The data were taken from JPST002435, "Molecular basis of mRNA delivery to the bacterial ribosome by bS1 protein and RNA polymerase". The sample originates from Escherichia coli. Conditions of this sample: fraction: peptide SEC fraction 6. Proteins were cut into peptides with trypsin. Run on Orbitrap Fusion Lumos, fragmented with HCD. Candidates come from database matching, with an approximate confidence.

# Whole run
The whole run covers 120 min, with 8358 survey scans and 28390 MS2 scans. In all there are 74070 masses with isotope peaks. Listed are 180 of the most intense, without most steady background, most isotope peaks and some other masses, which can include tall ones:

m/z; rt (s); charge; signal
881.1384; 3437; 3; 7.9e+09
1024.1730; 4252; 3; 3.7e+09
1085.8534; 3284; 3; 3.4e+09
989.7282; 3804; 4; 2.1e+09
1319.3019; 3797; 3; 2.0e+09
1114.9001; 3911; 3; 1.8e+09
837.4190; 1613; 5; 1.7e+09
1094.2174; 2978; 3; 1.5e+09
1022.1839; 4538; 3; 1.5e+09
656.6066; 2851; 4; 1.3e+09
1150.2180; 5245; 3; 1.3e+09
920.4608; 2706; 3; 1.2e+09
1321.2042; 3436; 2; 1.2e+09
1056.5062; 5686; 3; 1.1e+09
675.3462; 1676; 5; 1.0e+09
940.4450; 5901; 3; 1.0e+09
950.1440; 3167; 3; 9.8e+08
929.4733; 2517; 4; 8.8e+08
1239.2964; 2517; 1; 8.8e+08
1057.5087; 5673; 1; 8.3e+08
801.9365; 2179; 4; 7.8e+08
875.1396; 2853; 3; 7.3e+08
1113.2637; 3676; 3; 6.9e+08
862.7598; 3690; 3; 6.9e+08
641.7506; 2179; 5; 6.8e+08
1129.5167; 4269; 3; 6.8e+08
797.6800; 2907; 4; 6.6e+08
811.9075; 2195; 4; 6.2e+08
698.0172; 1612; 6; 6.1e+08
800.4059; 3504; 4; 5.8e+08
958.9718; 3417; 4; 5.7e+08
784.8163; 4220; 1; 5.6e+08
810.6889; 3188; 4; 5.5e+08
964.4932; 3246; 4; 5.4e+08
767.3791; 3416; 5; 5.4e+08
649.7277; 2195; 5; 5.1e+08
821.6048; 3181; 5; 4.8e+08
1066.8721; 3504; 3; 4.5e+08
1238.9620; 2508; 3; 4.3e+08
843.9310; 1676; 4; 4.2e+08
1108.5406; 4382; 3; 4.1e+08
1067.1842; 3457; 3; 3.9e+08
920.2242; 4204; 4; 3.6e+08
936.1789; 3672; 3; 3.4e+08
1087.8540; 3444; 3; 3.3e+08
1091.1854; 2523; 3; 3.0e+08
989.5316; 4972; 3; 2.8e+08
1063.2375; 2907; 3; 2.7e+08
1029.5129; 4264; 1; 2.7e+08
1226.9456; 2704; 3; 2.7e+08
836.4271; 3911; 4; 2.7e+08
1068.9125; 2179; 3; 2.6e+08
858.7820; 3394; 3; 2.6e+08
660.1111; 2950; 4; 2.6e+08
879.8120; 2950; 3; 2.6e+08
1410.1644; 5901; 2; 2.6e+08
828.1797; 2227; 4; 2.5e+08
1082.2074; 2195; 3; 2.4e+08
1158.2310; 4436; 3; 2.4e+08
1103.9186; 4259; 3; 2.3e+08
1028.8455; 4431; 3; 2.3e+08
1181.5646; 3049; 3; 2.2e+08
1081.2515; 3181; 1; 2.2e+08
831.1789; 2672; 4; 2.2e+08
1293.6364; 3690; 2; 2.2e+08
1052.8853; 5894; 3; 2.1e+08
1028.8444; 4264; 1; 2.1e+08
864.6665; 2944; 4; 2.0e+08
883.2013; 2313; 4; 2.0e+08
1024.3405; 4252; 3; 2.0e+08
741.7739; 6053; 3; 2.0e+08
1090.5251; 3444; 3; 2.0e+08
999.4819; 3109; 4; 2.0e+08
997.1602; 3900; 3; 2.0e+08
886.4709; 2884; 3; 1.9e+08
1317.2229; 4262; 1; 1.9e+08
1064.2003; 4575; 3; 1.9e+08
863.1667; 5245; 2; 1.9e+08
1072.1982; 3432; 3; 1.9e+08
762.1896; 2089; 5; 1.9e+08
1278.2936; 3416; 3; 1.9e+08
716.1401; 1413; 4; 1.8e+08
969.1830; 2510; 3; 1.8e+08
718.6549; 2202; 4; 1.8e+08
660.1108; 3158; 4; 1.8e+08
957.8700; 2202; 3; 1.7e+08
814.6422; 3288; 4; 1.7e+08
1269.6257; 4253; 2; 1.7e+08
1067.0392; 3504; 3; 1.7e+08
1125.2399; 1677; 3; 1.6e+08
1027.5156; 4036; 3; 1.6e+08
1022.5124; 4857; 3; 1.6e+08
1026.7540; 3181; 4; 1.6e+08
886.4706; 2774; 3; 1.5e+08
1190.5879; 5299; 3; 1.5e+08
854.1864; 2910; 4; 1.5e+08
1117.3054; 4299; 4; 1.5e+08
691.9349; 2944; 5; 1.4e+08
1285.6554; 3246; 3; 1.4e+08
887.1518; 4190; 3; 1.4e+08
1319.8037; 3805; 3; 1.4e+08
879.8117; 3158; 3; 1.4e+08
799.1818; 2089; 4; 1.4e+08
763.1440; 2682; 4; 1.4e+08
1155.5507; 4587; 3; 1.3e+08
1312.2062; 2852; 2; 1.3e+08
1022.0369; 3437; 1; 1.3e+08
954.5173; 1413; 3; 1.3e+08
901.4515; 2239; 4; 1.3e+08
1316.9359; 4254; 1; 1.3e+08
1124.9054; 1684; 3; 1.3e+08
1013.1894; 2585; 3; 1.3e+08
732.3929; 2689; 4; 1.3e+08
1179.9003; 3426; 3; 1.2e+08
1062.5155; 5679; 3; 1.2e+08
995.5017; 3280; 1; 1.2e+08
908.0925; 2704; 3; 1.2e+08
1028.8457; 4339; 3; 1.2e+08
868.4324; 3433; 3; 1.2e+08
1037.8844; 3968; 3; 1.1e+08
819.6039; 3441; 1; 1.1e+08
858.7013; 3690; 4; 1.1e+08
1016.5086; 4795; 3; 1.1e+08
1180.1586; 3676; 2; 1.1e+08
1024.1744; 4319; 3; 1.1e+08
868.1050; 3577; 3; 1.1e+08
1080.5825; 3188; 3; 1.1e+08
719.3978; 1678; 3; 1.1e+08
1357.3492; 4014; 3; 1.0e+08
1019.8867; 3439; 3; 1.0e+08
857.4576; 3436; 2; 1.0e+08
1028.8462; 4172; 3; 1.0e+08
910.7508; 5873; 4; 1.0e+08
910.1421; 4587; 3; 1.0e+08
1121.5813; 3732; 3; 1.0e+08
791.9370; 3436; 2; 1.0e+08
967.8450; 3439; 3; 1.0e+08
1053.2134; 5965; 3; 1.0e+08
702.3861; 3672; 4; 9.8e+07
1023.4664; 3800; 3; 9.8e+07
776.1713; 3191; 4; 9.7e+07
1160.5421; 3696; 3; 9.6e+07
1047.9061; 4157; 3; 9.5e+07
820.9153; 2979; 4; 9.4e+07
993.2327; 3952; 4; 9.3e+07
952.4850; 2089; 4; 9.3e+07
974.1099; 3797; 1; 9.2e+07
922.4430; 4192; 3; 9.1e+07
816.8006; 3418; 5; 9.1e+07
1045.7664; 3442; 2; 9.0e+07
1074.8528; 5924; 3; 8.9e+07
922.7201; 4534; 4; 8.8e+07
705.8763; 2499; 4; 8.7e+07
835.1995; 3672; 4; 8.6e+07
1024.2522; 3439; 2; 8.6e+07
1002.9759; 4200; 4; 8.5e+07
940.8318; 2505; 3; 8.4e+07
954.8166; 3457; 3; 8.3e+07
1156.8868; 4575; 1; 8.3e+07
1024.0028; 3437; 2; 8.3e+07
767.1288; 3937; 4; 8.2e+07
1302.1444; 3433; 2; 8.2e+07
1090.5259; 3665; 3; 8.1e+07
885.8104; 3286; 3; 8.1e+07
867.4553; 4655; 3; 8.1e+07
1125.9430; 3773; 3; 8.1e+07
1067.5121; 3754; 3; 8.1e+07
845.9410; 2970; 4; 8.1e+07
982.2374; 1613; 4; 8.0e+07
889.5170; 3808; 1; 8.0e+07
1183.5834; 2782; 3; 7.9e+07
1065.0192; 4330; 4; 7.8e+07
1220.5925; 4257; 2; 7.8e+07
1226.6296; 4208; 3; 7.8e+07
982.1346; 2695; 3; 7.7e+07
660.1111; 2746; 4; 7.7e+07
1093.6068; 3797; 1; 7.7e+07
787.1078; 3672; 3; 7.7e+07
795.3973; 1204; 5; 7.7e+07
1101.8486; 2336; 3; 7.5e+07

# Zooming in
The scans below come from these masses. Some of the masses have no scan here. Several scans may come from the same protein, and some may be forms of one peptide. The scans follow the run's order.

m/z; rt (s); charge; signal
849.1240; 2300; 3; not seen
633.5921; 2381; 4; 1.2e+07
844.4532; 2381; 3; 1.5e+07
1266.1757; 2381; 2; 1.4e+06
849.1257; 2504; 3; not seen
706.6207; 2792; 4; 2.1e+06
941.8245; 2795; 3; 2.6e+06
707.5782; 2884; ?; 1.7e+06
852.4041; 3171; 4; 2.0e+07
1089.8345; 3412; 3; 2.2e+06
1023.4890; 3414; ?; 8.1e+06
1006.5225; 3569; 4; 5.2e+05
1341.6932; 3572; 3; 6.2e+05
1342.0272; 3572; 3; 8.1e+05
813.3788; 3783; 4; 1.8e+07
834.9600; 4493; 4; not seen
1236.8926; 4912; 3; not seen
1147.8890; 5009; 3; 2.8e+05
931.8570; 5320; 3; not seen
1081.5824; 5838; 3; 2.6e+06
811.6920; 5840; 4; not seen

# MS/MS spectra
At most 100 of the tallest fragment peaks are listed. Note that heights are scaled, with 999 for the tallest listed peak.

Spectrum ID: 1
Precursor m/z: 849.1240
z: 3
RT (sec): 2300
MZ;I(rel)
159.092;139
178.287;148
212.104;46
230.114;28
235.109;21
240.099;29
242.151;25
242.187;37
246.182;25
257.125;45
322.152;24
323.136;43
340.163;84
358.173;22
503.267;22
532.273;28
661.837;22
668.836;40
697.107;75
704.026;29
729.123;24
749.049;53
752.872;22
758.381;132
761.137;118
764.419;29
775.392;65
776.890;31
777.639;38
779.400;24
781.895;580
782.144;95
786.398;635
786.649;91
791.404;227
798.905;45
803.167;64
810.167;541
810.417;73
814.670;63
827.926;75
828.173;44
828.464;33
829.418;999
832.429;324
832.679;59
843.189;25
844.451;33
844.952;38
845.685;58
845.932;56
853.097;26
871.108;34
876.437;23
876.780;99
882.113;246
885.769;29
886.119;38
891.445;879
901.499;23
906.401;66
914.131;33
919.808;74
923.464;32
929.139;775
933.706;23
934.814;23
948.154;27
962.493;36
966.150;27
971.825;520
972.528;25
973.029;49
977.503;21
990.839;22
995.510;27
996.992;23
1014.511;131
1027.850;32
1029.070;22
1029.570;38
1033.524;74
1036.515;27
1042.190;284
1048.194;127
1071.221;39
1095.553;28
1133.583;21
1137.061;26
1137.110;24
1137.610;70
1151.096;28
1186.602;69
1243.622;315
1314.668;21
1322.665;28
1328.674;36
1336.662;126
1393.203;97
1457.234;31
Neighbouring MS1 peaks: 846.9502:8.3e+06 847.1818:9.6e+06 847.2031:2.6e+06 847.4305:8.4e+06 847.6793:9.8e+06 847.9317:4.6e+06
Ranked matches: no peptide assigned

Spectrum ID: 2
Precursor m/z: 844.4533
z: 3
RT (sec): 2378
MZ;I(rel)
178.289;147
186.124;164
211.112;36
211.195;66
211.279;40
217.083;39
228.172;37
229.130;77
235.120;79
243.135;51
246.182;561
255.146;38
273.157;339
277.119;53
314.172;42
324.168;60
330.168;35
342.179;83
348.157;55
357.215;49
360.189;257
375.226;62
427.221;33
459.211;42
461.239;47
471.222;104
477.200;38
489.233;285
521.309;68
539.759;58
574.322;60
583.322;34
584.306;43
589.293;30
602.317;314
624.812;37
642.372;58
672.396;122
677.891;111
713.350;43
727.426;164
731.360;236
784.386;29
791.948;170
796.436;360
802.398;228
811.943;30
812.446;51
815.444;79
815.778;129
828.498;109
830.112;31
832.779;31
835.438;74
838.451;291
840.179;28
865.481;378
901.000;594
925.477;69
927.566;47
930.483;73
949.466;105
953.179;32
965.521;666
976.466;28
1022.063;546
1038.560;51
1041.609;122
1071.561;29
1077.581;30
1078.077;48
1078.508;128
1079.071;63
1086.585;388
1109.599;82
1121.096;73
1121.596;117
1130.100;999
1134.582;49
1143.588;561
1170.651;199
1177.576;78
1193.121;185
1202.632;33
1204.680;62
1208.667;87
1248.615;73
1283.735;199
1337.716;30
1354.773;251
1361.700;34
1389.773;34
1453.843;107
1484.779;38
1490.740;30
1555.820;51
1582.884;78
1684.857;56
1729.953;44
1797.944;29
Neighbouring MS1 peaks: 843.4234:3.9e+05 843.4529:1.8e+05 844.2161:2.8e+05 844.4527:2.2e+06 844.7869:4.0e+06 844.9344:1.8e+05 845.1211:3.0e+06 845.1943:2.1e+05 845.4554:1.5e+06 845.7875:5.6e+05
Ranked matches:
#1 SGKSELEAFEVALENVRPTVEVK	99%
Protein: Small ribosomal subunit protein uS7 (rpsG, P66607)
Fragment matches: 246.182 -> y2; 375.226 -> y3; 672.396 -> y6; 828.498 -> y7; 927.566 -> y8; 1041.609 -> y9; 521.309 -> y9(2+); 1170.651 -> y10; 1283.735 -> y11; 642.372 -> y11(2+); 1354.773 -> y12; 677.891 -> y12(2+); 1453.843 -> y13; 727.426 -> y13(2+); 1582.884 -> y14; 791.948 -> y14(2+); 1729.953 -> y15; 865.481 -> y15(2+); 901.000 -> y16(2+); 965.521 -> y17(2+); 1022.063 -> y18(2+); 1086.585 -> y19(2+); 1130.100 -> y20(2+); 796.436 -> y21(3+); 815.444 -> y22(3+); 273.157 -> b3; 360.189 -> b4; 489.233 -> b5; 602.317 -> b6; 731.360 -> b7; 802.398 -> b8; 949.466 -> b9; 1078.508 -> b10; 539.759 -> b10(2+); 1177.576 -> b11; 589.293 -> b11(2+); 1248.615 -> b12; 624.812 -> b12(2+); 1361.700 -> b13; 1490.740 -> b14; 930.483 -> b17(2+); 1079.071 -> b20(2+); 1143.588 -> b21(2+); 1193.121 -> b22(2+); 228.172 -> y2-H2O; 357.215 -> y3-H2O; 1077.581 -> y19-H2O(2+); 1078.077 -> y19-NH3(2+); 1121.096 -> y20-H2O(2+); 1121.596 -> y20-NH3(2+); 255.146 -> b3-H2O; 342.179 -> b4-H2O; 471.222 -> b5-H2O; 584.306 -> b6-H2O; 713.350 -> b7-H2O; 784.386 -> b8-H2O; 1134.582 -> b21-H2O(2+); 461.239 -> a5; 574.322 -> a6; 838.451 -> parent-H2O(3+); 186.124 -> GK internal; 217.083 -> SE internal; 243.135 -> EL internal; 277.119 -> FE internal; 314.172 -> LEA internal; 330.168 -> SEL internal; 348.157 -> EAF internal; 427.221 -> PTVE internal; 459.211 -> SELE internal; 477.200 -> EAFE internal; 815.778 -> y22(3+) isotope

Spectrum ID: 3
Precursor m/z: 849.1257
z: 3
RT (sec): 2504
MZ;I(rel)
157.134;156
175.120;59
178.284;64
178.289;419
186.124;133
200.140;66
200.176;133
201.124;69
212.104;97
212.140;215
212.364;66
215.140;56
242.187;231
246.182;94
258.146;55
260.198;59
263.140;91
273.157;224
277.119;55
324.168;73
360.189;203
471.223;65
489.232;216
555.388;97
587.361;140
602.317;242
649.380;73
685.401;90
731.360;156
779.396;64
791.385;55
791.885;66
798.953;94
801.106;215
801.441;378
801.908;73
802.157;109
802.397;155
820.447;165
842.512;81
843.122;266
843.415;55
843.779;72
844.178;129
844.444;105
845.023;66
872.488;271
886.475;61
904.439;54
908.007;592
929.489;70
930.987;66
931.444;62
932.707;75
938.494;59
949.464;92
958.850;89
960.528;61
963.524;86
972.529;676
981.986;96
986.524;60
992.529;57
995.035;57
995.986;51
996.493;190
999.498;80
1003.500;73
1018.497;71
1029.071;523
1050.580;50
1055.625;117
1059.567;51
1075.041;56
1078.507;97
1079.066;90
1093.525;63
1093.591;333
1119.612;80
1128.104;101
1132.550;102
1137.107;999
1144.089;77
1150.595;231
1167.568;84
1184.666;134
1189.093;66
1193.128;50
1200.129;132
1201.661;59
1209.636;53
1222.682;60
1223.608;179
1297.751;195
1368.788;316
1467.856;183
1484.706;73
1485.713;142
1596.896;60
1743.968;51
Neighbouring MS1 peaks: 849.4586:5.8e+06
Against scan 2, this peptide measures about 14.02 Da heavier. The peaks in common include that scan's b5, b6, b7, b8, b9, b10, b20(2+) and y2. Moved by the same mass, divided by the ion's charge: that scan's b21(2+) to 1150.595, b22(2+) to 1200.129, y7 to 842.512, y9 to 1055.625, y10 to 1184.666.
Ranked matches:
#1 SGKSELEAFEVALENVRPTVE(me)VK	80%
#2 SGKSELEAFEVALENVR(me)PTVEVK	5%
Protein: Small ribosomal subunit protein uS7 (rpsG, P66607)
Fragment matches, assuming the first: 246.182 -> y2; 842.512 -> y7; 1055.625 -> y9; 1184.666 -> y10; 1297.751 -> y11; 649.380 -> y11(2+); 1368.788 -> y12; 1467.856 -> y13; 1596.896 -> y14; 798.953 -> y14(2+); 1743.968 -> y15; 872.488 -> y15(2+); 908.007 -> y16(2+); 972.529 -> y17(2+); 1029.071 -> y18(2+); 1093.591 -> y19(2+); 1137.107 -> y20(2+); 801.106 -> y21(3+); 273.157 -> b3; 360.189 -> b4; 489.232 -> b5; 602.317 -> b6; 731.360 -> b7; 802.397 -> b8; 949.464 -> b9; 1078.507 -> b10; 1079.066 -> b20(2+); 1150.595 -> b21(2+); 1200.129 -> b22(2+); 963.524 -> y17-H2O(2+); 1128.104 -> y20-H2O(2+); 471.223 -> b5-H2O; 843.122 -> parent-H2O(3+); 186.124 -> GK internal; 201.124 -> TV internal; 277.119 -> FE internal; 801.441 -> y21(3+) isotope

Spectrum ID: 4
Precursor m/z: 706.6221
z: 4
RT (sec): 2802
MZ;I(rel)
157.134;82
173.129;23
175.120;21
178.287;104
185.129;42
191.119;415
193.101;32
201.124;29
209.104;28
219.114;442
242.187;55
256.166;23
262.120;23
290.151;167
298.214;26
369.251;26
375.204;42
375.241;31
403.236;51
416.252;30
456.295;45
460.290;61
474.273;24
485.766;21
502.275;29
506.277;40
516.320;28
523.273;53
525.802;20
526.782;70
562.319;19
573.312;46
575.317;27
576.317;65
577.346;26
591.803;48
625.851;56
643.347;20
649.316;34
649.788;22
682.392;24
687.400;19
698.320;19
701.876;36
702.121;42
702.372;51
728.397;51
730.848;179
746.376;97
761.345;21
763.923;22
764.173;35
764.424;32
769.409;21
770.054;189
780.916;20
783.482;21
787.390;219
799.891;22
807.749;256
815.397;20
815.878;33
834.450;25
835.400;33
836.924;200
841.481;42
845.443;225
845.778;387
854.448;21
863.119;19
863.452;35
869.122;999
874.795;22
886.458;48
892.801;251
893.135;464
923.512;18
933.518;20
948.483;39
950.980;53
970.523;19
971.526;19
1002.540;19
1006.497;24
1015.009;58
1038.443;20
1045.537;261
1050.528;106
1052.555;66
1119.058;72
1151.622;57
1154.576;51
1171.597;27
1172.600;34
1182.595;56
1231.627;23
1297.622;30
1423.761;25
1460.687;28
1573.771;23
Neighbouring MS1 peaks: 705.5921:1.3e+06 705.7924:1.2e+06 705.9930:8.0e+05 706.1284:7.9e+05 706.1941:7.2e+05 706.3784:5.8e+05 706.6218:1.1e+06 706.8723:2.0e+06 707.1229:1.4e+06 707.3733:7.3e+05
Ranked matches:
#1 FAALIAHAQEVVLYDHPLEMDLTAR	99%
Protein: Protein FdhE (fdhE, P13024)
Fragment matches: 175.120 -> y1; 460.290 -> y4; 575.317 -> y5; 835.400 -> y7; 948.483 -> y8; 1045.537 -> y9; 523.273 -> y9(2+); 1182.595 -> y10; 591.803 -> y10(2+); 1297.622 -> y11; 649.316 -> y11(2+); 1460.687 -> y12; 730.848 -> y12(2+); 1573.771 -> y13; 787.390 -> y13(2+); 836.924 -> y14(2+); 886.458 -> y15(2+); 950.980 -> y16(2+); 1015.009 -> y17(2+); 1050.528 -> y18(2+); 1119.058 -> y19(2+); 746.376 -> y19(3+); 1154.576 -> y20(2+); 770.054 -> y20(3+); 807.749 -> y21(3+); 845.443 -> y22(3+); 869.122 -> y23(3+); 892.801 -> y24(3+); 219.114 -> b2; 290.151 -> b3; 403.236 -> b4; 516.320 -> b5; 923.512 -> b9; 1052.555 -> b10; 526.782 -> b10(2+); 1151.622 -> b11; 576.317 -> b11(2+); 625.851 -> b12(2+); 682.392 -> b13(2+); 763.923 -> b14(2+); 1006.497 -> y17-NH3(2+); 191.119 -> a2; 375.241 -> a4; 702.121 -> parent-H2O(4+); 157.134 -> AL-CO internal; 185.129 -> AL internal; 209.104 -> AH internal; 256.166 -> AAL internal; 298.214 -> ALI internal; 369.251 -> AALI internal; 702.372 -> parent-H2O(4+) isotope; 764.424 -> b14(2+) isotope; 845.778 -> y22(3+) isotope; 893.135 -> y24(3+) isotope

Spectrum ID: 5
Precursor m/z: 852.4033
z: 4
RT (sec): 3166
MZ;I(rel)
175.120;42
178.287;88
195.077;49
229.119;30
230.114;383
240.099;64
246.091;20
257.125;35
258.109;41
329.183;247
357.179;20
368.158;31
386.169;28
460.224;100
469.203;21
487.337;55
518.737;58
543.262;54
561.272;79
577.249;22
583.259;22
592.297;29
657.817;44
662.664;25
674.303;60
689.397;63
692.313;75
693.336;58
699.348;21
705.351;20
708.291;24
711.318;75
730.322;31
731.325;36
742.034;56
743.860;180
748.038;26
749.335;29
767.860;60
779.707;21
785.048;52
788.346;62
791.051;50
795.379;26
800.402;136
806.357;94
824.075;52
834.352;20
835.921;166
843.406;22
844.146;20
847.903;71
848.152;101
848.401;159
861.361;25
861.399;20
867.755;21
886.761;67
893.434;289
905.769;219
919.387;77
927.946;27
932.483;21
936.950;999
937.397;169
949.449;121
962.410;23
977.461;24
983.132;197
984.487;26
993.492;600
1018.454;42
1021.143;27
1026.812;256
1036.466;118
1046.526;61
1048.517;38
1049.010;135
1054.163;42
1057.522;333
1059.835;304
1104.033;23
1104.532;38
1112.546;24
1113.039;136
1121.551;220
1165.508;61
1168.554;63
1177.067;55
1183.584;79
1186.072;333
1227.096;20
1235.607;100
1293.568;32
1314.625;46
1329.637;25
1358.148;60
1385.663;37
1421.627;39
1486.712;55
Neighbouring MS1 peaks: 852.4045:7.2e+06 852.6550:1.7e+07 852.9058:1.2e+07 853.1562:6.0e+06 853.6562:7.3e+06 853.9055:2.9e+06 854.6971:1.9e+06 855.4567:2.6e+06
Ranked matches:
#1 TQVMTMGGMVEQQLSDAITAMHNQDSDLAKR	99%
Protein: Phosphate-specific transport system accessory protein PhoU (phoU, P0A9K7)
Fragment matches: 175.120 -> y1; 487.337 -> y4; 689.397 -> y6; 932.483 -> y8; 1046.526 -> y9; 1183.584 -> y10; 592.297 -> y10(2+); 1314.625 -> y11; 657.817 -> y11(2+); 1385.663 -> y12; 693.336 -> y12(2+); 1486.712 -> y13; 743.860 -> y13(2+); 800.402 -> y14(2+); 835.921 -> y15(2+); 893.434 -> y16(2+); 936.950 -> y17(2+); 993.492 -> y18(2+); 662.664 -> y18(3+); 1057.522 -> y19(2+); 705.351 -> y19(3+); 1121.551 -> y20(2+); 748.038 -> y20(3+); 1186.072 -> y21(2+); 791.051 -> y21(3+); 1235.607 -> y22(2+); 824.075 -> y22(3+); 867.755 -> y23(3+); 1329.637 -> y24(2+); 886.761 -> y24(3+); 1358.148 -> y25(2+); 905.769 -> y25(3+); 949.449 -> y26(3+); 983.132 -> y27(3+); 1026.812 -> y28(3+); 1059.835 -> y29(3+); 230.114 -> b2; 329.183 -> b3; 460.224 -> b4; 561.272 -> b5; 692.313 -> b6; 749.335 -> b7; 806.357 -> b8; 937.397 -> b9; 1036.466 -> b10; 1165.508 -> b11; 1293.568 -> b12; 1421.627 -> b13; 927.946 -> y17-H2O(2+); 984.487 -> y18-H2O(2+); 1048.517 -> y19-H2O(2+); 1049.010 -> y19-NH3(2+); 1112.546 -> y20-H2O(2+); 1113.039 -> y20-NH3(2+); 1177.067 -> y21-H2O(2+); 1227.096 -> y22-NH3(2+); 543.262 -> b5-H2O; 674.303 -> b6-H2O; 731.325 -> b7-H2O; 788.346 -> b8-H2O; 919.387 -> b9-H2O; 1018.454 -> b10-H2O; 847.903 -> parent-H2O(4+); 848.152 -> parent-NH3(4+); 229.119 -> VE internal; 240.099 -> EQ-H2O internal; 246.091 -> MGG internal; 257.125 -> QQ internal; 258.109 -> EQ internal; 357.179 -> VEQ internal; 368.158 -> EQQ-H2O internal; 386.169 -> EQQ internal; 848.401 -> parent-NH3(4+) isotope

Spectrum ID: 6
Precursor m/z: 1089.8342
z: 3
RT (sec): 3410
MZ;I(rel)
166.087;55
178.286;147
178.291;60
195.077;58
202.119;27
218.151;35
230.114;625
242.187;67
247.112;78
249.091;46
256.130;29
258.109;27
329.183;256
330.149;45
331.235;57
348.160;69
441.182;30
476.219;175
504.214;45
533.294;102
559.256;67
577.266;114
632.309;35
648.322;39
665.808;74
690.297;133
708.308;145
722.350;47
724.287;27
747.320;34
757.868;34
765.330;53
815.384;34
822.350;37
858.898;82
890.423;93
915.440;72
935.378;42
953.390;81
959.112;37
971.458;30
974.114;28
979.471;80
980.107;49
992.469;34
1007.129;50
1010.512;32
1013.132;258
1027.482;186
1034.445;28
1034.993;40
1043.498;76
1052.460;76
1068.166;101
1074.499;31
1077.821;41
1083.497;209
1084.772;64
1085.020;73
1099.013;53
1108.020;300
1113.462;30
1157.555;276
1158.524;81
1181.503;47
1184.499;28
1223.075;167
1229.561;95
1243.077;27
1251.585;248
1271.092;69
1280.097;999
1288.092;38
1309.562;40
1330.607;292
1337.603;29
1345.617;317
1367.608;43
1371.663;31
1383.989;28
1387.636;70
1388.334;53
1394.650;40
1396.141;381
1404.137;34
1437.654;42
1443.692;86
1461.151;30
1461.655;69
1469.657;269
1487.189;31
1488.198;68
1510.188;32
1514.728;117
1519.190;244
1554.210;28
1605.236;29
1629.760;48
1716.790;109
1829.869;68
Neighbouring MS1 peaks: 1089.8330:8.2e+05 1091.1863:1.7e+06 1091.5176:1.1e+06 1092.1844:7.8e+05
Ranked matches:
#1 TQVM(ox)TMGGMVEQQLSDAITAMHNQDSDLAK with an M+1 precursor	99%
Protein: Phosphate-specific transport system accessory protein PhoU (phoU, P0A9K7)
Fragment matches: 218.151 -> y2; 331.235 -> y3; 533.294 -> y5; 648.322 -> y6; 890.423 -> y8; 1027.482 -> y9; 1158.524 -> y10; 1229.561 -> y11; 1330.607 -> y12; 665.808 -> y12(2+); 1443.692 -> y13; 722.350 -> y13(2+); 1514.728 -> y14; 757.868 -> y14(2+); 1629.760 -> y15; 815.384 -> y15(2+); 1716.790 -> y16; 858.898 -> y16(2+); 1829.869 -> y17; 915.440 -> y17(2+); 979.471 -> y18(2+); 1043.498 -> y19(2+); 1108.020 -> y20(2+); 1157.555 -> y21(2+); 1223.075 -> y22(2+); 1251.585 -> y23(2+); 1280.097 -> y24(2+); 1345.617 -> y25(2+); 1396.141 -> y26(2+); 1469.657 -> y27(2+); 980.107 -> y27(3+); 1519.190 -> y28(2+); 1013.132 -> y28(3+); 230.114 -> b2; 329.183 -> b3; 476.219 -> b4; 577.266 -> b5; 708.308 -> b6; 765.330 -> b7; 822.350 -> b8; 953.390 -> b9; 1052.460 -> b10; 1181.503 -> b11; 1309.562 -> b12; 1367.608 -> b25(2+); 1034.993 -> y19-NH3(2+); 1099.013 -> y20-H2O(2+); 1243.077 -> y23-NH3(2+); 1271.092 -> y24-H2O(2+); 1387.636 -> y26-NH3(2+); 1437.654 -> y27-CH4SO(2+); 1461.151 -> y27-NH3(2+); 1487.189 -> y28-CH4SO(2+); 1510.188 -> y28-H2O(2+); 559.256 -> b5-H2O; 690.297 -> b6-H2O; 747.320 -> b7-H2O; 935.378 -> b9-H2O; 1034.445 -> b10-H2O; 202.119 -> a2; 1068.166 -> parent-CH4SO(3+); 1083.497 -> parent-H2O(3+); 247.112 -> VM(ox) internal; 249.091 -> M(ox)T internal; 258.109 -> EQ internal; 330.149 -> VM(ox)T-H2O internal; 348.160 -> VM(ox)T internal; 1461.655 -> y27-NH3(2+) isotope

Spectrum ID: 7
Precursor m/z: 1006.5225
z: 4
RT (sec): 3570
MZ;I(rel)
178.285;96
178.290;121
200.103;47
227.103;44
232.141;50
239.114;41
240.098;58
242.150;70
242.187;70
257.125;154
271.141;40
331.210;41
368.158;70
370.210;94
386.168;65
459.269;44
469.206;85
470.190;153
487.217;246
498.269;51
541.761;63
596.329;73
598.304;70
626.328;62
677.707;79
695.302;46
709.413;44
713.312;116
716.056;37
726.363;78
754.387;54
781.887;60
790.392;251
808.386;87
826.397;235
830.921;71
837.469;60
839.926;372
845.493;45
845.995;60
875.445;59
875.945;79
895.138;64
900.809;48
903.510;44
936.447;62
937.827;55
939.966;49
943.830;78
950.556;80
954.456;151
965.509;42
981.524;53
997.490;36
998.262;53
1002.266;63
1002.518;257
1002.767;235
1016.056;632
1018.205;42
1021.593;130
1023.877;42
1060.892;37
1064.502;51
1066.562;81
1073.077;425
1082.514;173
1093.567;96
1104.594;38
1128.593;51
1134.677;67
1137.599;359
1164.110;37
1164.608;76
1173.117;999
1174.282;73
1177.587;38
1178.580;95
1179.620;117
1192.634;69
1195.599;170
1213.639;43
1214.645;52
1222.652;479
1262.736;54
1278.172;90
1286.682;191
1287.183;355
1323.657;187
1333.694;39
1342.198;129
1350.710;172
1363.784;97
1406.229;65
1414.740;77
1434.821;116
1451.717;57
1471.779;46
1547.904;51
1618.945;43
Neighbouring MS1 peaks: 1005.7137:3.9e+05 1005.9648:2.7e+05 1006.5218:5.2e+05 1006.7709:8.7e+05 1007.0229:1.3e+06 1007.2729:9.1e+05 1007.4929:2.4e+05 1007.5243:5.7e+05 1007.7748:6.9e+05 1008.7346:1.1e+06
Ranked matches:
#1 QAADTPEIQQLQQQVAENPEDAALATQLALQLHQVGR	99%
Protein: Chaperedoxin (cnoX, P77395)
Fragment matches: 232.141 -> y2; 331.210 -> y3; 459.269 -> y4; 596.329 -> y5; 709.413 -> y6; 837.469 -> y7; 950.556 -> y8; 1021.593 -> y9; 1134.677 -> y10; 1262.736 -> y11; 1363.784 -> y12; 1434.821 -> y13; 1547.904 -> y14; 1618.945 -> y15; 845.493 -> y16(2+); 1016.056 -> y19(2+); 677.707 -> y19(3+); 1073.077 -> y20(2+); 1137.599 -> y21(2+); 1173.117 -> y22(2+); 1222.652 -> y23(2+); 1286.682 -> y24(2+); 1350.710 -> y25(2+); 900.809 -> y25(3+); 1414.740 -> y26(2+); 1023.877 -> y28(3+); 1066.562 -> y29(3+); 1179.620 -> y32(3+); 200.103 -> b2; 271.141 -> b3; 386.168 -> b4; 487.217 -> b5; 713.312 -> b7; 826.397 -> b8; 954.456 -> b9; 1082.514 -> b10; 1195.599 -> b11; 1323.657 -> b12; 1451.717 -> b13; 1128.593 -> y21-H2O(2+); 1164.110 -> y22-H2O(2+); 1164.608 -> y22-NH3(2+); 1213.639 -> y23-H2O(2+); 1278.172 -> y24-NH3(2+); 1342.198 -> y25-NH3(2+); 1406.229 -> y26-NH3(2+); 368.158 -> b4-H2O; 469.206 -> b5-H2O; 470.190 -> b5-NH3; 695.302 -> b7-H2O; 808.386 -> b8-H2O; 936.447 -> b9-H2O; 1064.502 -> b10-H2O; 1177.587 -> b11-H2O; 1178.580 -> b11-NH3; 1002.266 -> parent-NH3(4+); 227.103 -> PE internal; 242.150 -> IQ internal; 257.125 -> QQ internal; 370.210 -> IQQ internal; 498.269 -> QQLQ internal; 845.995 -> y16(2+) isotope; 1002.518 -> parent-NH3(4+) isotope; 1002.767 -> parent-NH3(4+) 2nd isotope; 1287.183 -> y24(2+) isotope

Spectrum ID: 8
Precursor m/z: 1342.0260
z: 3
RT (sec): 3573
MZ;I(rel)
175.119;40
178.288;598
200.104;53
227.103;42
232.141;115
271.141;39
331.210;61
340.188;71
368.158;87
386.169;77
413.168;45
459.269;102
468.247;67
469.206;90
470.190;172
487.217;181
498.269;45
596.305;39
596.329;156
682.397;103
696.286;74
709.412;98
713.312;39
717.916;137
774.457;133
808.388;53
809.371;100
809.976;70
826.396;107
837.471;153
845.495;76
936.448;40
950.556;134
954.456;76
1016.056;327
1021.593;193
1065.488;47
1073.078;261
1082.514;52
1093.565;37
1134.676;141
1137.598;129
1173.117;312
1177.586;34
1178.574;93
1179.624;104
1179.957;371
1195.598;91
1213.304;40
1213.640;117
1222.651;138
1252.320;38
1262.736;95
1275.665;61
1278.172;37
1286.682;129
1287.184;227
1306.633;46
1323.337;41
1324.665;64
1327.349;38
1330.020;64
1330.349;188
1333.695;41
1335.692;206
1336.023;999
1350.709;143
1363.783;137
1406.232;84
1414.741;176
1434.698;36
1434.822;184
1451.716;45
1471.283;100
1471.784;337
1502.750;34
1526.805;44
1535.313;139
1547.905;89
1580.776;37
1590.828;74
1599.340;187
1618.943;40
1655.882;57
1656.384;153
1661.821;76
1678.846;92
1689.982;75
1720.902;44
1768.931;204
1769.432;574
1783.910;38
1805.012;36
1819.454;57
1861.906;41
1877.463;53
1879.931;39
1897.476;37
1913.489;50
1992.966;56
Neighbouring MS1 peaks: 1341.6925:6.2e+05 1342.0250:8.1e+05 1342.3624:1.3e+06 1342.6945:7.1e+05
Ranked matches:
#1 QAADTPEIQQLQQQVAENPEDAALATQLALQLHQVGR with an M+1 precursor	90%
Protein: Chaperedoxin (cnoX, P77395)
Fragment matches: 175.119 -> y1; 232.141 -> y2; 331.210 -> y3; 459.269 -> y4; 596.329 -> y5; 709.412 -> y6; 837.471 -> y7; 950.556 -> y8; 1021.593 -> y9; 1134.676 -> y10; 1262.736 -> y11; 1363.783 -> y12; 682.397 -> y12(2+); 1434.822 -> y13; 717.916 -> y13(2+); 1547.905 -> y14; 774.457 -> y14(2+); 1618.943 -> y15; 809.976 -> y15(2+); 1689.982 -> y16; 845.495 -> y16(2+); 1805.012 -> y17; 1016.056 -> y19(2+); 1073.078 -> y20(2+); 1137.598 -> y21(2+); 1173.117 -> y22(2+); 1222.651 -> y23(2+); 1286.682 -> y24(2+); 1350.709 -> y25(2+); 1414.741 -> y26(2+); 1471.283 -> y27(2+); 1535.313 -> y28(2+); 1599.340 -> y29(2+); 1655.882 -> y30(2+); 1768.931 -> y32(2+); 1819.454 -> y33(2+); 200.104 -> b2; 271.141 -> b3; 386.169 -> b4; 487.217 -> b5; 713.312 -> b7; 826.396 -> b8; 954.456 -> b9; 1082.514 -> b10; 1195.598 -> b11; 1451.716 -> b13; 1678.846 -> b15; 1992.966 -> b18; 1213.640 -> y23-H2O(2+); 1278.172 -> y24-NH3(2+); 1406.232 -> y26-NH3(2+); 1526.805 -> y28-NH3(2+); 1590.828 -> y29-NH3(2+); 368.158 -> b4-H2O; 469.206 -> b5-H2O; 470.190 -> b5-NH3; 696.286 -> b7-NH3; 808.388 -> b8-H2O; 809.371 -> b8-NH3; 936.448 -> b9-H2O; 1065.488 -> b10-NH3; 1177.586 -> b11-H2O; 1178.574 -> b11-NH3; 1306.633 -> b12-NH3; 1434.698 -> b13-NH3; 1661.821 -> b15-NH3; 1861.906 -> b17-NH3; 1335.692 -> parent-H2O(3+); 1336.023 -> parent-NH3(3+); 227.103 -> PE internal; 340.188 -> PEI internal; 413.168 -> PEDA internal; 468.247 -> PEIQ internal; 498.269 -> QQLQ internal; 596.305 -> PEIQQ internal; 1287.184 -> y24(2+) isotope; 1471.784 -> y27(2+) isotope; 1656.384 -> y30(2+) isotope; 1769.432 -> y32(2+) isotope

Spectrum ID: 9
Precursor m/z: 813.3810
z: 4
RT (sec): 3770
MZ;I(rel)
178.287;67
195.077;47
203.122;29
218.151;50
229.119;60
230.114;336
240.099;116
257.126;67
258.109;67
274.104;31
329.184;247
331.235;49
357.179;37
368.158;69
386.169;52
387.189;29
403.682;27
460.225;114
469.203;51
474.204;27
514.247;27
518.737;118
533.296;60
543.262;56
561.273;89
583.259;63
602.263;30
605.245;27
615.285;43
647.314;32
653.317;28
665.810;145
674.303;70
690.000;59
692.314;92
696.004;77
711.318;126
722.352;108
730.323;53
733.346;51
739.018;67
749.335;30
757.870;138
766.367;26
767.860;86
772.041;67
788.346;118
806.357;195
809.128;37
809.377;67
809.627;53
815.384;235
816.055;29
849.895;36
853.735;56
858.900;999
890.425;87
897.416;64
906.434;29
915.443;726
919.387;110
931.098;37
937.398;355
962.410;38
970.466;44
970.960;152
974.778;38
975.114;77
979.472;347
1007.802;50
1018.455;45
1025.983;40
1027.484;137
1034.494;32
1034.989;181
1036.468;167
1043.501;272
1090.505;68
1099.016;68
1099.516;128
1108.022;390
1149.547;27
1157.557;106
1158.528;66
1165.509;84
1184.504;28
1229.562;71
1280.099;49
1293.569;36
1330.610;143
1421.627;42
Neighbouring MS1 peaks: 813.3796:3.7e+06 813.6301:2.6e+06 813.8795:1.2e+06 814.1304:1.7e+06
Compared with scan 5, the neutral mass is about 156.09 Da lighter. Recurring here: that scan's b6, b7, b8, b9, b10, b11, b12 and b13. Moved by the same mass, divided by the ion's charge: scan 5's y6 to 533.296 (y5 here), y9 to 890.425 (y8 here), y10 to 1027.484 (y9 here), y10(2+) to 514.247 (y9(2+) here), y11 to 1158.528 (y10 here).
Ranked matches:
#1 TQVMTMGGMVEQQLSDAITAMHNQDSDLAK	99%
Protein: Phosphate-specific transport system accessory protein PhoU (phoU, P0A9K7)
Fragment matches: 218.151 -> y2; 331.235 -> y3; 533.296 -> y5; 890.425 -> y8; 1027.484 -> y9; 514.247 -> y9(2+); 1158.528 -> y10; 1229.562 -> y11; 615.285 -> y11(2+); 1330.610 -> y12; 665.810 -> y12(2+); 722.352 -> y13(2+); 757.870 -> y14(2+); 815.384 -> y15(2+); 858.900 -> y16(2+); 915.443 -> y17(2+); 979.472 -> y18(2+); 653.317 -> y18(3+); 1043.501 -> y19(2+); 696.004 -> y19(3+); 1108.022 -> y20(2+); 739.018 -> y20(3+); 1157.557 -> y21(2+); 772.041 -> y21(3+); 1280.099 -> y24(2+); 853.735 -> y24(3+); 897.416 -> y25(3+); 931.098 -> y26(3+); 974.778 -> y27(3+); 1007.802 -> y28(3+); 230.114 -> b2; 329.184 -> b3; 460.225 -> b4; 561.273 -> b5; 692.314 -> b6; 749.335 -> b7; 806.357 -> b8; 937.398 -> b9; 1036.468 -> b10; 1165.509 -> b11; 1293.569 -> b12; 1421.627 -> b13; 849.895 -> y16-H2O(2+); 906.434 -> y17-H2O(2+); 970.466 -> y18-H2O(2+); 970.960 -> y18-NH3(2+); 1034.494 -> y19-H2O(2+); 1034.989 -> y19-NH3(2+); 1099.016 -> y20-H2O(2+); 1099.516 -> y20-NH3(2+); 543.262 -> b5-H2O; 674.303 -> b6-H2O; 788.346 -> b8-H2O; 919.387 -> b9-H2O; 1018.455 -> b10-H2O; 809.128 -> parent-NH3(4+); 229.119 -> VE internal; 240.099 -> EQ-H2O internal; 257.126 -> QQ internal; 258.109 -> EQ internal; 274.104 -> SDA internal; 357.179 -> VEQ internal; 368.158 -> EQQ-H2O internal; 386.169 -> EQQ internal; 387.189 -> LSDA internal; 809.377 -> parent-NH3(4+) isotope; 809.627 -> parent-NH3(4+) 2nd isotope; 975.114 -> y27(3+) isotope

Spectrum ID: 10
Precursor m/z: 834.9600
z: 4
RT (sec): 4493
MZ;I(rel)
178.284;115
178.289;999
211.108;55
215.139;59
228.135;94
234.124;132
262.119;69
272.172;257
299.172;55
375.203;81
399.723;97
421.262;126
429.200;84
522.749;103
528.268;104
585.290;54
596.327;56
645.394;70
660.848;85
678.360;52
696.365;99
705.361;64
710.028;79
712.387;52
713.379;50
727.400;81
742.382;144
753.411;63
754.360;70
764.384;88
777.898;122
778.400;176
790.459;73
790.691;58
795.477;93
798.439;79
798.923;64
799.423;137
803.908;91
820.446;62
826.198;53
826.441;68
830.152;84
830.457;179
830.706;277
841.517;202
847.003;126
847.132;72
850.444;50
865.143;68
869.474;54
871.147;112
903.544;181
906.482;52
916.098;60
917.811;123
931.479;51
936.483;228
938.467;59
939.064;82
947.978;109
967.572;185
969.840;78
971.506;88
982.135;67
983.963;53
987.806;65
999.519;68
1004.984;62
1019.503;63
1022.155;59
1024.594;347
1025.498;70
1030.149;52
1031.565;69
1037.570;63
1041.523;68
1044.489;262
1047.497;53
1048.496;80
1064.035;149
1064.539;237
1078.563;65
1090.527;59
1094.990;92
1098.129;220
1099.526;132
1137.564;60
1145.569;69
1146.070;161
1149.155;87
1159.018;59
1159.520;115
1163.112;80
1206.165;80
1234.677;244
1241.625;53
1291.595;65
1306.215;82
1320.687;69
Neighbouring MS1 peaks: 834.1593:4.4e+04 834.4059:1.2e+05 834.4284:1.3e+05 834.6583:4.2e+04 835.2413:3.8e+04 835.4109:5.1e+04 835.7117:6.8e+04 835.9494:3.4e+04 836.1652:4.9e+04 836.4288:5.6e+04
Ranked matches:
#1 VQAVDTIAAGDTFNGALITALLEEKPLPEAIR	90%
Protein: Ribokinase (rbsK, P0A9J7)
Fragment matches: 795.477 -> y7; 790.459 -> y14(2+); 847.003 -> y15(2+); 903.544 -> y16(2+); 939.064 -> y17(2+); 967.572 -> y18(2+); 1024.594 -> y19(2+); 1098.129 -> y20(2+); 1206.165 -> y22(2+); 1234.677 -> y23(2+); 847.132 -> y24(3+); 228.135 -> b2; 299.172 -> b3; 727.400 -> b7; 798.439 -> b8; 869.474 -> b9; 1041.523 -> b11; 211.108 -> b2-NH3; 830.457 -> parent-H2O(4+); 830.706 -> parent-NH3(4+)

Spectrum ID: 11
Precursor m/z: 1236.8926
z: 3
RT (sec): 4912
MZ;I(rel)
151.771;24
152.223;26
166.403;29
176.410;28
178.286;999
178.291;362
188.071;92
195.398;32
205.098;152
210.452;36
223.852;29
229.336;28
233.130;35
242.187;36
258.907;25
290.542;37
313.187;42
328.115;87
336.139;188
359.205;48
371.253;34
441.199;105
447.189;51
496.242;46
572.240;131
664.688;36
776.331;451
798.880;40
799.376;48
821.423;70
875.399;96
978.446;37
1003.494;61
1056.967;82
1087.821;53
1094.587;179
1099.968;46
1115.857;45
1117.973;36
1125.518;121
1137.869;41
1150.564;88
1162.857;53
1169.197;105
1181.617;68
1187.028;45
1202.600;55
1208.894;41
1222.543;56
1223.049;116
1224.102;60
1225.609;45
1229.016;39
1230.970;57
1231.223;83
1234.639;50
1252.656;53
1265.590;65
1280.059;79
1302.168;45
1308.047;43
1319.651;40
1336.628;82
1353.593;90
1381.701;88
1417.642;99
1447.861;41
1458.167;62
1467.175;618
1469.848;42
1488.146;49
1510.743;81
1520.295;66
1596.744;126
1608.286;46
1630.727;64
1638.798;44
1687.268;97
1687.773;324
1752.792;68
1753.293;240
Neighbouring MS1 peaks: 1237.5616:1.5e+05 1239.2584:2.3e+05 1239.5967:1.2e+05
Ranked matches:
#1 DASSIVLHSALSAEEQDEDDPYADFKVPDDLMW	99%
Protein: Uncharacterized protein YaiL (yaiL, P51024)
Fragment matches: 205.098 -> y1; 336.139 -> y2; 776.331 -> y6; 875.399 -> y7; 1003.494 -> y8; 1150.564 -> y9; 1265.590 -> y10; 1336.628 -> y11; 1596.744 -> y13; 798.880 -> y13(2+); 1099.968 -> y18(2+); 1229.016 -> y20(2+); 1308.047 -> y22(2+); 1094.587 -> b11; 1181.617 -> b12; 1252.656 -> b13; 1381.701 -> b14; 1510.743 -> b15; 1638.798 -> b16; 1056.967 -> b20(2+); 1187.028 -> b22(2+); 1222.543 -> b23(2+); 1280.059 -> b24(2+); 1353.593 -> b25(2+); 1417.642 -> b26(2+); 1467.175 -> b27(2+); 1630.727 -> b30(2+); 1687.268 -> b31(2+); 1752.792 -> b32(2+); 1753.293 -> y31-NH3(2+); 1234.639 -> b13-H2O; 1458.167 -> b27-H2O(2+); 1231.223 -> parent-NH3(3+); 328.115 -> DDP internal; 441.199 -> PDDL internal; 447.189 -> DPYA internal; 572.240 -> PDDLM internal; 799.376 -> y13(2+) isotope; 1223.049 -> b23(2+) isotope; 1687.773 -> b31(2+) isotope

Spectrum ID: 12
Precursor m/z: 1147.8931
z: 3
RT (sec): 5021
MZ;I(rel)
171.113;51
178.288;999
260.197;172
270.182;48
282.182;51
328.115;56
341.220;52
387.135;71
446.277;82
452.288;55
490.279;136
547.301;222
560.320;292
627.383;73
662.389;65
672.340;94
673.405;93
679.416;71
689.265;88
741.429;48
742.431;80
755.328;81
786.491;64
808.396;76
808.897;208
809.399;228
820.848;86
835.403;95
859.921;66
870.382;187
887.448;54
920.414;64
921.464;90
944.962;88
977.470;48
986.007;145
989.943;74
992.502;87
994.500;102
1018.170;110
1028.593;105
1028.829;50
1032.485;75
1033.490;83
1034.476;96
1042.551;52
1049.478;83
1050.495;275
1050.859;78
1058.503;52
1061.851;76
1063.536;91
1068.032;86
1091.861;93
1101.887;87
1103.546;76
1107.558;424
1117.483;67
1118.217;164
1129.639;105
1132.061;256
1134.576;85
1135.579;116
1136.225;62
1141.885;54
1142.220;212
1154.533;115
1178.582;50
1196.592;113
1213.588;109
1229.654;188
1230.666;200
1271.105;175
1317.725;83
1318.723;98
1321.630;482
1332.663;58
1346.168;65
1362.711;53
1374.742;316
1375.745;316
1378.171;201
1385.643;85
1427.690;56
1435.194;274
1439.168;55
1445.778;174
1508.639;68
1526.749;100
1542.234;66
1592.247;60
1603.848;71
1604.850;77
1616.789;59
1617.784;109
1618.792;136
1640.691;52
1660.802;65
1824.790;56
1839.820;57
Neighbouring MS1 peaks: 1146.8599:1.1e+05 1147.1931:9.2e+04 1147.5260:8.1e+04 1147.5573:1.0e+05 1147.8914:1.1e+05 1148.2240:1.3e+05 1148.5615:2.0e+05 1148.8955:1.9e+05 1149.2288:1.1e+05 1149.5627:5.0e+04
Ranked matches:
#1 VAGIMAEYSQPDDMMVVSAAGSTTNQLINWLK with an M+1 precursor	99%
Protein: Bifunctional aspartokinase/homoserine dehydrogenase 2 (metL, P00562)
Fragment matches: 260.197 -> y2; 446.277 -> y3; 560.320 -> y4; 673.405 -> y5; 786.491 -> y6; 1028.593 -> y8; 1129.639 -> y9; 1317.725 -> y11; 1374.742 -> y12; 1445.778 -> y13; 1603.848 -> y15; 171.113 -> b2; 341.220 -> b4; 672.340 -> b7; 835.403 -> b8; 1050.495 -> b10; 1508.639 -> b14; 1032.485 -> b10-H2O; 1141.885 -> parent-NH3(3+); 328.115 -> PDD internal; 689.265 -> PDDMMV internal; 1033.490 -> b10-H2O isotope; 1142.220 -> parent-NH3(3+) isotope; 1318.723 -> y11 isotope; 1375.745 -> y12 isotope; 1604.850 -> y15 isotope

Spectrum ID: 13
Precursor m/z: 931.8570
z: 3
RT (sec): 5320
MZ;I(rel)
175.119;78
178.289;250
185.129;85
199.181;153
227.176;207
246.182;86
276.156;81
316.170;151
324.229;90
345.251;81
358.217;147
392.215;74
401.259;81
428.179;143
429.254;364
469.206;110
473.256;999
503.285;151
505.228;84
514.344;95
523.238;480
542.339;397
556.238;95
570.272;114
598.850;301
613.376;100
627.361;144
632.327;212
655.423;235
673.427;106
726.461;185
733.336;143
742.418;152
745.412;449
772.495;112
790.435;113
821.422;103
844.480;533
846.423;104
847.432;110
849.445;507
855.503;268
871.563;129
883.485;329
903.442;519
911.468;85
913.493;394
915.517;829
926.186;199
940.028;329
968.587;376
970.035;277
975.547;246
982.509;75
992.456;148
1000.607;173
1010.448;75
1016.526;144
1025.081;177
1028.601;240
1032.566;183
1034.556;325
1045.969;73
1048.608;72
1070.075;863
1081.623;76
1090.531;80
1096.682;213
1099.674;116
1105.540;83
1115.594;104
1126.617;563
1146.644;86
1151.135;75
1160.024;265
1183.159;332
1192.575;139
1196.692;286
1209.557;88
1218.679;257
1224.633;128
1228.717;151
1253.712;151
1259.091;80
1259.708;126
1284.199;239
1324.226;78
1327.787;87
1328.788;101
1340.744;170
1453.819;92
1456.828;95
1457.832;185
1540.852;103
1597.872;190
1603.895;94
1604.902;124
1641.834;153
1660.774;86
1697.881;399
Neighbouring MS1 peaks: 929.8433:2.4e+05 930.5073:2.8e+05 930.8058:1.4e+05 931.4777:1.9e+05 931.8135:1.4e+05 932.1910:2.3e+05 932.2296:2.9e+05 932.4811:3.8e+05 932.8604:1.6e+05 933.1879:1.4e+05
Ranked matches:
#1 LLMALIAELKPEMSGPALAVIENLEK	99%
Protein: Protein FdhE (fdhE, P13024)
Fragment matches: 276.156 -> y2; 503.285 -> y4; 632.327 -> y5; 745.412 -> y6; 844.480 -> y7; 915.517 -> y8; 1028.601 -> y9; 1196.692 -> y11; 598.850 -> y11(2+); 1253.712 -> y12; 627.361 -> y12(2+); 1340.744 -> y13; 1697.881 -> y16; 849.445 -> y16(2+); 913.493 -> y17(2+); 970.035 -> y18(2+); 1034.556 -> y19(2+); 1070.075 -> y20(2+); 1126.617 -> y21(2+); 1183.159 -> y22(2+); 1218.679 -> y23(2+); 1284.199 -> y24(2+); 227.176 -> b2; 358.217 -> b3; 429.254 -> b4; 542.339 -> b5; 655.423 -> b6; 726.461 -> b7; 855.503 -> b8; 968.587 -> b9; 1096.682 -> b10; 1453.819 -> b13; 1540.852 -> b14; 1597.872 -> b15; 883.485 -> b17(2+); 940.028 -> b18(2+); 975.547 -> b19(2+); 1025.081 -> b20(2+); 1081.623 -> b21(2+); 1259.708 -> b24(2+); 1324.226 -> b25(2+); 790.435 -> b15-H2O(2+); 199.181 -> a2; 401.259 -> a4; 514.344 -> a5; 926.186 -> parent-NH3(3+); 316.170 -> LMA internal
Likely co-fragmented peptide: ALM(ox)MSTNNILSPANGEPIIVPSQDVVLGLYYMTR [z=4] - 175.119 -> y1; 185.129 -> b2; 570.272 -> y4; 733.336 -> y5; 846.423 -> y6; 903.442 -> y7; 992.456 -> b9; 1016.526 -> y8; 1105.540 -> b10; 1115.594 -> y9; 1192.575 -> b11; 1641.834 -> y14; 1660.774 -> b16

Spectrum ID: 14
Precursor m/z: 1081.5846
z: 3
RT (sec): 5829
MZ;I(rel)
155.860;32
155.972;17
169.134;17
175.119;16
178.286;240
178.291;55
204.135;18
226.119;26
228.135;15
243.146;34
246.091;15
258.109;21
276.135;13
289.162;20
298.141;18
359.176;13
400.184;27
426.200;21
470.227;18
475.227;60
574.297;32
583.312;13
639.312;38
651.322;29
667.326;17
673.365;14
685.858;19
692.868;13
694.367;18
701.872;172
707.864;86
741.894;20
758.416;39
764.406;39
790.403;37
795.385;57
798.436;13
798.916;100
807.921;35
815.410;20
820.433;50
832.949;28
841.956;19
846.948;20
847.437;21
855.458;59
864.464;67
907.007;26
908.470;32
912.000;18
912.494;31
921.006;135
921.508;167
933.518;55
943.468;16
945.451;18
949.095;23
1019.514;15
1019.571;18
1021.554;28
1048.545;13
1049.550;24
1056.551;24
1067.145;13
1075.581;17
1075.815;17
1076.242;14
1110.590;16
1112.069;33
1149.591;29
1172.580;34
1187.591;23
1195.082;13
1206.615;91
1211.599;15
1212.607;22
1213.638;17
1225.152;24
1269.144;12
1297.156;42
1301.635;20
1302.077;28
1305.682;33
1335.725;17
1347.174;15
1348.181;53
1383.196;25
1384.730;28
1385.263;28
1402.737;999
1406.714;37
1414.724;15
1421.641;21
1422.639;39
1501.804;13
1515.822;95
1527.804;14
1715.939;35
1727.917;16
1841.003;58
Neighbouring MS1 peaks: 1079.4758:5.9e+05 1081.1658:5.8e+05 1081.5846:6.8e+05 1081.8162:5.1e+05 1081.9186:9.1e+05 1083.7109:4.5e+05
Ranked matches:
#1 NKPEAQFQLMNLLSLLPVGTDIFVVGENR	99%
Protein: Ribosomal RNA small subunit methyltransferase C (rsmC, Q8X510)
Fragment matches: 175.119 -> y1; 289.162 -> y2; 475.227 -> y4; 574.297 -> y5; 673.365 -> y6; 820.433 -> y7; 933.518 -> y8; 1048.545 -> y9; 1149.591 -> y10; 1206.615 -> y11; 1305.682 -> y12; 1402.737 -> y13; 701.872 -> y13(2+); 1515.822 -> y14; 758.416 -> y14(2+); 1715.939 -> y16; 243.146 -> b2; 815.410 -> b7; 943.468 -> b8; 1056.551 -> b9; 1187.591 -> b10; 1301.635 -> b11; 651.322 -> b11(2+); 1414.724 -> b12; 707.864 -> b12(2+); 1527.804 -> b13; 764.406 -> b13(2+); 807.921 -> b14(2+); 1727.917 -> b15; 864.464 -> b15(2+); 1841.003 -> b16; 921.006 -> b16(2+); 692.868 -> y13-H2O(2+); 1019.571 -> y19-H2O(2+); 226.119 -> b2-NH3; 798.916 -> b14-H2O(2+); 855.458 -> b15-H2O(2+); 912.000 -> b16-H2O(2+); 912.494 -> b16-NH3(2+); 1075.581 -> parent-H2O(3+); 228.135 -> NL internal; 246.091 -> MN internal; 276.135 -> QF internal; 298.141 -> PEA internal; 359.176 -> LMN internal; 400.184 -> VGEN internal; 426.200 -> PEAQ internal; 470.227 -> PVGTD internal; 583.312 -> PVGTDI internal; 921.508 -> b16(2+) isotope

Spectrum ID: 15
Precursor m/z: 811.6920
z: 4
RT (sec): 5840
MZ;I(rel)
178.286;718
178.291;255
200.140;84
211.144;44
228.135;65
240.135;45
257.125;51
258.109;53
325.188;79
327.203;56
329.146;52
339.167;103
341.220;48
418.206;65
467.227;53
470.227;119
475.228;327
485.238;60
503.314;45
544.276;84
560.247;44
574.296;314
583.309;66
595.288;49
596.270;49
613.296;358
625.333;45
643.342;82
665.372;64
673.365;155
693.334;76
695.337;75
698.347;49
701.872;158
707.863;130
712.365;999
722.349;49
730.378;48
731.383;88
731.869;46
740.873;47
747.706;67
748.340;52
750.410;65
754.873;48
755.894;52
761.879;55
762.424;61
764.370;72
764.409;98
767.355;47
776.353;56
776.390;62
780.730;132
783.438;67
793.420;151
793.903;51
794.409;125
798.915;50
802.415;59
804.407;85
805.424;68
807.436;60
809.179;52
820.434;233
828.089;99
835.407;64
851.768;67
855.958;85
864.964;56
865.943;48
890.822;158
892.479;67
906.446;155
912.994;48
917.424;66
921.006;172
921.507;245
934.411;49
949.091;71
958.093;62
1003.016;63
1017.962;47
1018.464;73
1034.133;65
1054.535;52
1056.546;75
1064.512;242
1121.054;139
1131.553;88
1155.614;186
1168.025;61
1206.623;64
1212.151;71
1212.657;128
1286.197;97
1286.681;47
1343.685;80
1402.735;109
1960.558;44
Ranked matches:
#1 NKPEAQFQLMNLLSLLPVGTDIFVVGENR with an M+1 precursor	90%
Protein: Ribosomal RNA small subunit methyltransferase C (rsmC, Q8X510)
Fragment matches: 418.206 -> y3; 475.228 -> y4; 574.296 -> y5; 673.365 -> y6; 820.434 -> y7; 1206.623 -> y11; 1402.735 -> y13; 701.872 -> y13(2+); 1056.546 -> b9; 707.863 -> b12(2+); 764.409 -> b13(2+); 921.006 -> b16(2+); 1155.614 -> b21(2+); 1212.151 -> b22(2+); 802.415 -> y7-H2O; 755.894 -> b13-NH3(2+); 798.915 -> b14-H2O(2+); 855.958 -> b15-NH3(2+); 329.146 -> EAQ internal; 341.220 -> NLL internal; 470.227 -> PVGTD internal; 583.309 -> PVGTDI internal; 921.507 -> b16(2+) isotope; 1212.657 -> b22(2+) isotope

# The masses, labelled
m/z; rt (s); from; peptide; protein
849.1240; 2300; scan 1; unassigned; -
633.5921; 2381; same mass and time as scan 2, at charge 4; SGKSELEAFEVALENVRPTVEVK; rpsG
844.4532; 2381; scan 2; SGKSELEAFEVALENVRPTVEVK; rpsG
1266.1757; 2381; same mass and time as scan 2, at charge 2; SGKSELEAFEVALENVRPTVEVK; rpsG
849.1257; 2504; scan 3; SGKSELEAFEVALENVRPTVE(me)VK (site uncertain); rpsG
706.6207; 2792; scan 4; FAALIAHAQEVVLYDHPLEMDLTAR; fdhE
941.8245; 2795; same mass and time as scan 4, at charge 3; FAALIAHAQEVVLYDHPLEMDLTAR; fdhE
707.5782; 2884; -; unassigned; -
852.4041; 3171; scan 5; TQVMTMGGMVEQQLSDAITAMHNQDSDLAKR; phoU
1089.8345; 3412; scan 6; TQVM(ox)TMGGMVEQQLSDAITAMHNQDSDLAK with an M+1 precursor; phoU
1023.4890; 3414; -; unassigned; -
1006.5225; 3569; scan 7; QAADTPEIQQLQQQVAENPEDAALATQLALQLHQVGR; cnoX
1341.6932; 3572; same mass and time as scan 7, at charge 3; QAADTPEIQQLQQQVAENPEDAALATQLALQLHQVGR; cnoX
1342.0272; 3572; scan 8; QAADTPEIQQLQQQVAENPEDAALATQLALQLHQVGR with an M+1 precursor; cnoX
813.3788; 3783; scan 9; TQVMTMGGMVEQQLSDAITAMHNQDSDLAK; phoU
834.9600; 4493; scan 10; VQAVDTIAAGDTFNGALITALLEEKPLPEAIR; rbsK
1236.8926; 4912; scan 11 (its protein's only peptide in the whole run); DASSIVLHSALSAEEQDEDDPYADFKVPDDLMW; yaiL (rests on one peptide)
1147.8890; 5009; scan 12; VAGIMAEYSQPDDMMVVSAAGSTTNQLINWLK with an M+1 precursor; metL
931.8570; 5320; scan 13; LLMALIAELKPEMSGPALAVIENLEK; fdhE
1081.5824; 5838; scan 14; NKPEAQFQLMNLLSLLPVGTDIFVVGENR; rsmC
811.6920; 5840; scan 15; NKPEAQFQLMNLLSLLPVGTDIFVVGENR with an M+1 precursor; rsmC

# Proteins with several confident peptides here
- Scans 4 and 13: 2 peptides of Protein FdhE (fdhE, P13024). These scans cover residues 56-80 and 106-131 of its 309 residues.
- Scans 5, 6 and 9: 2 peptides of Phosphate-specific transport system accessory protein PhoU (phoU, P0A9K7). These scans cover residues 23-53 of its 241 residues.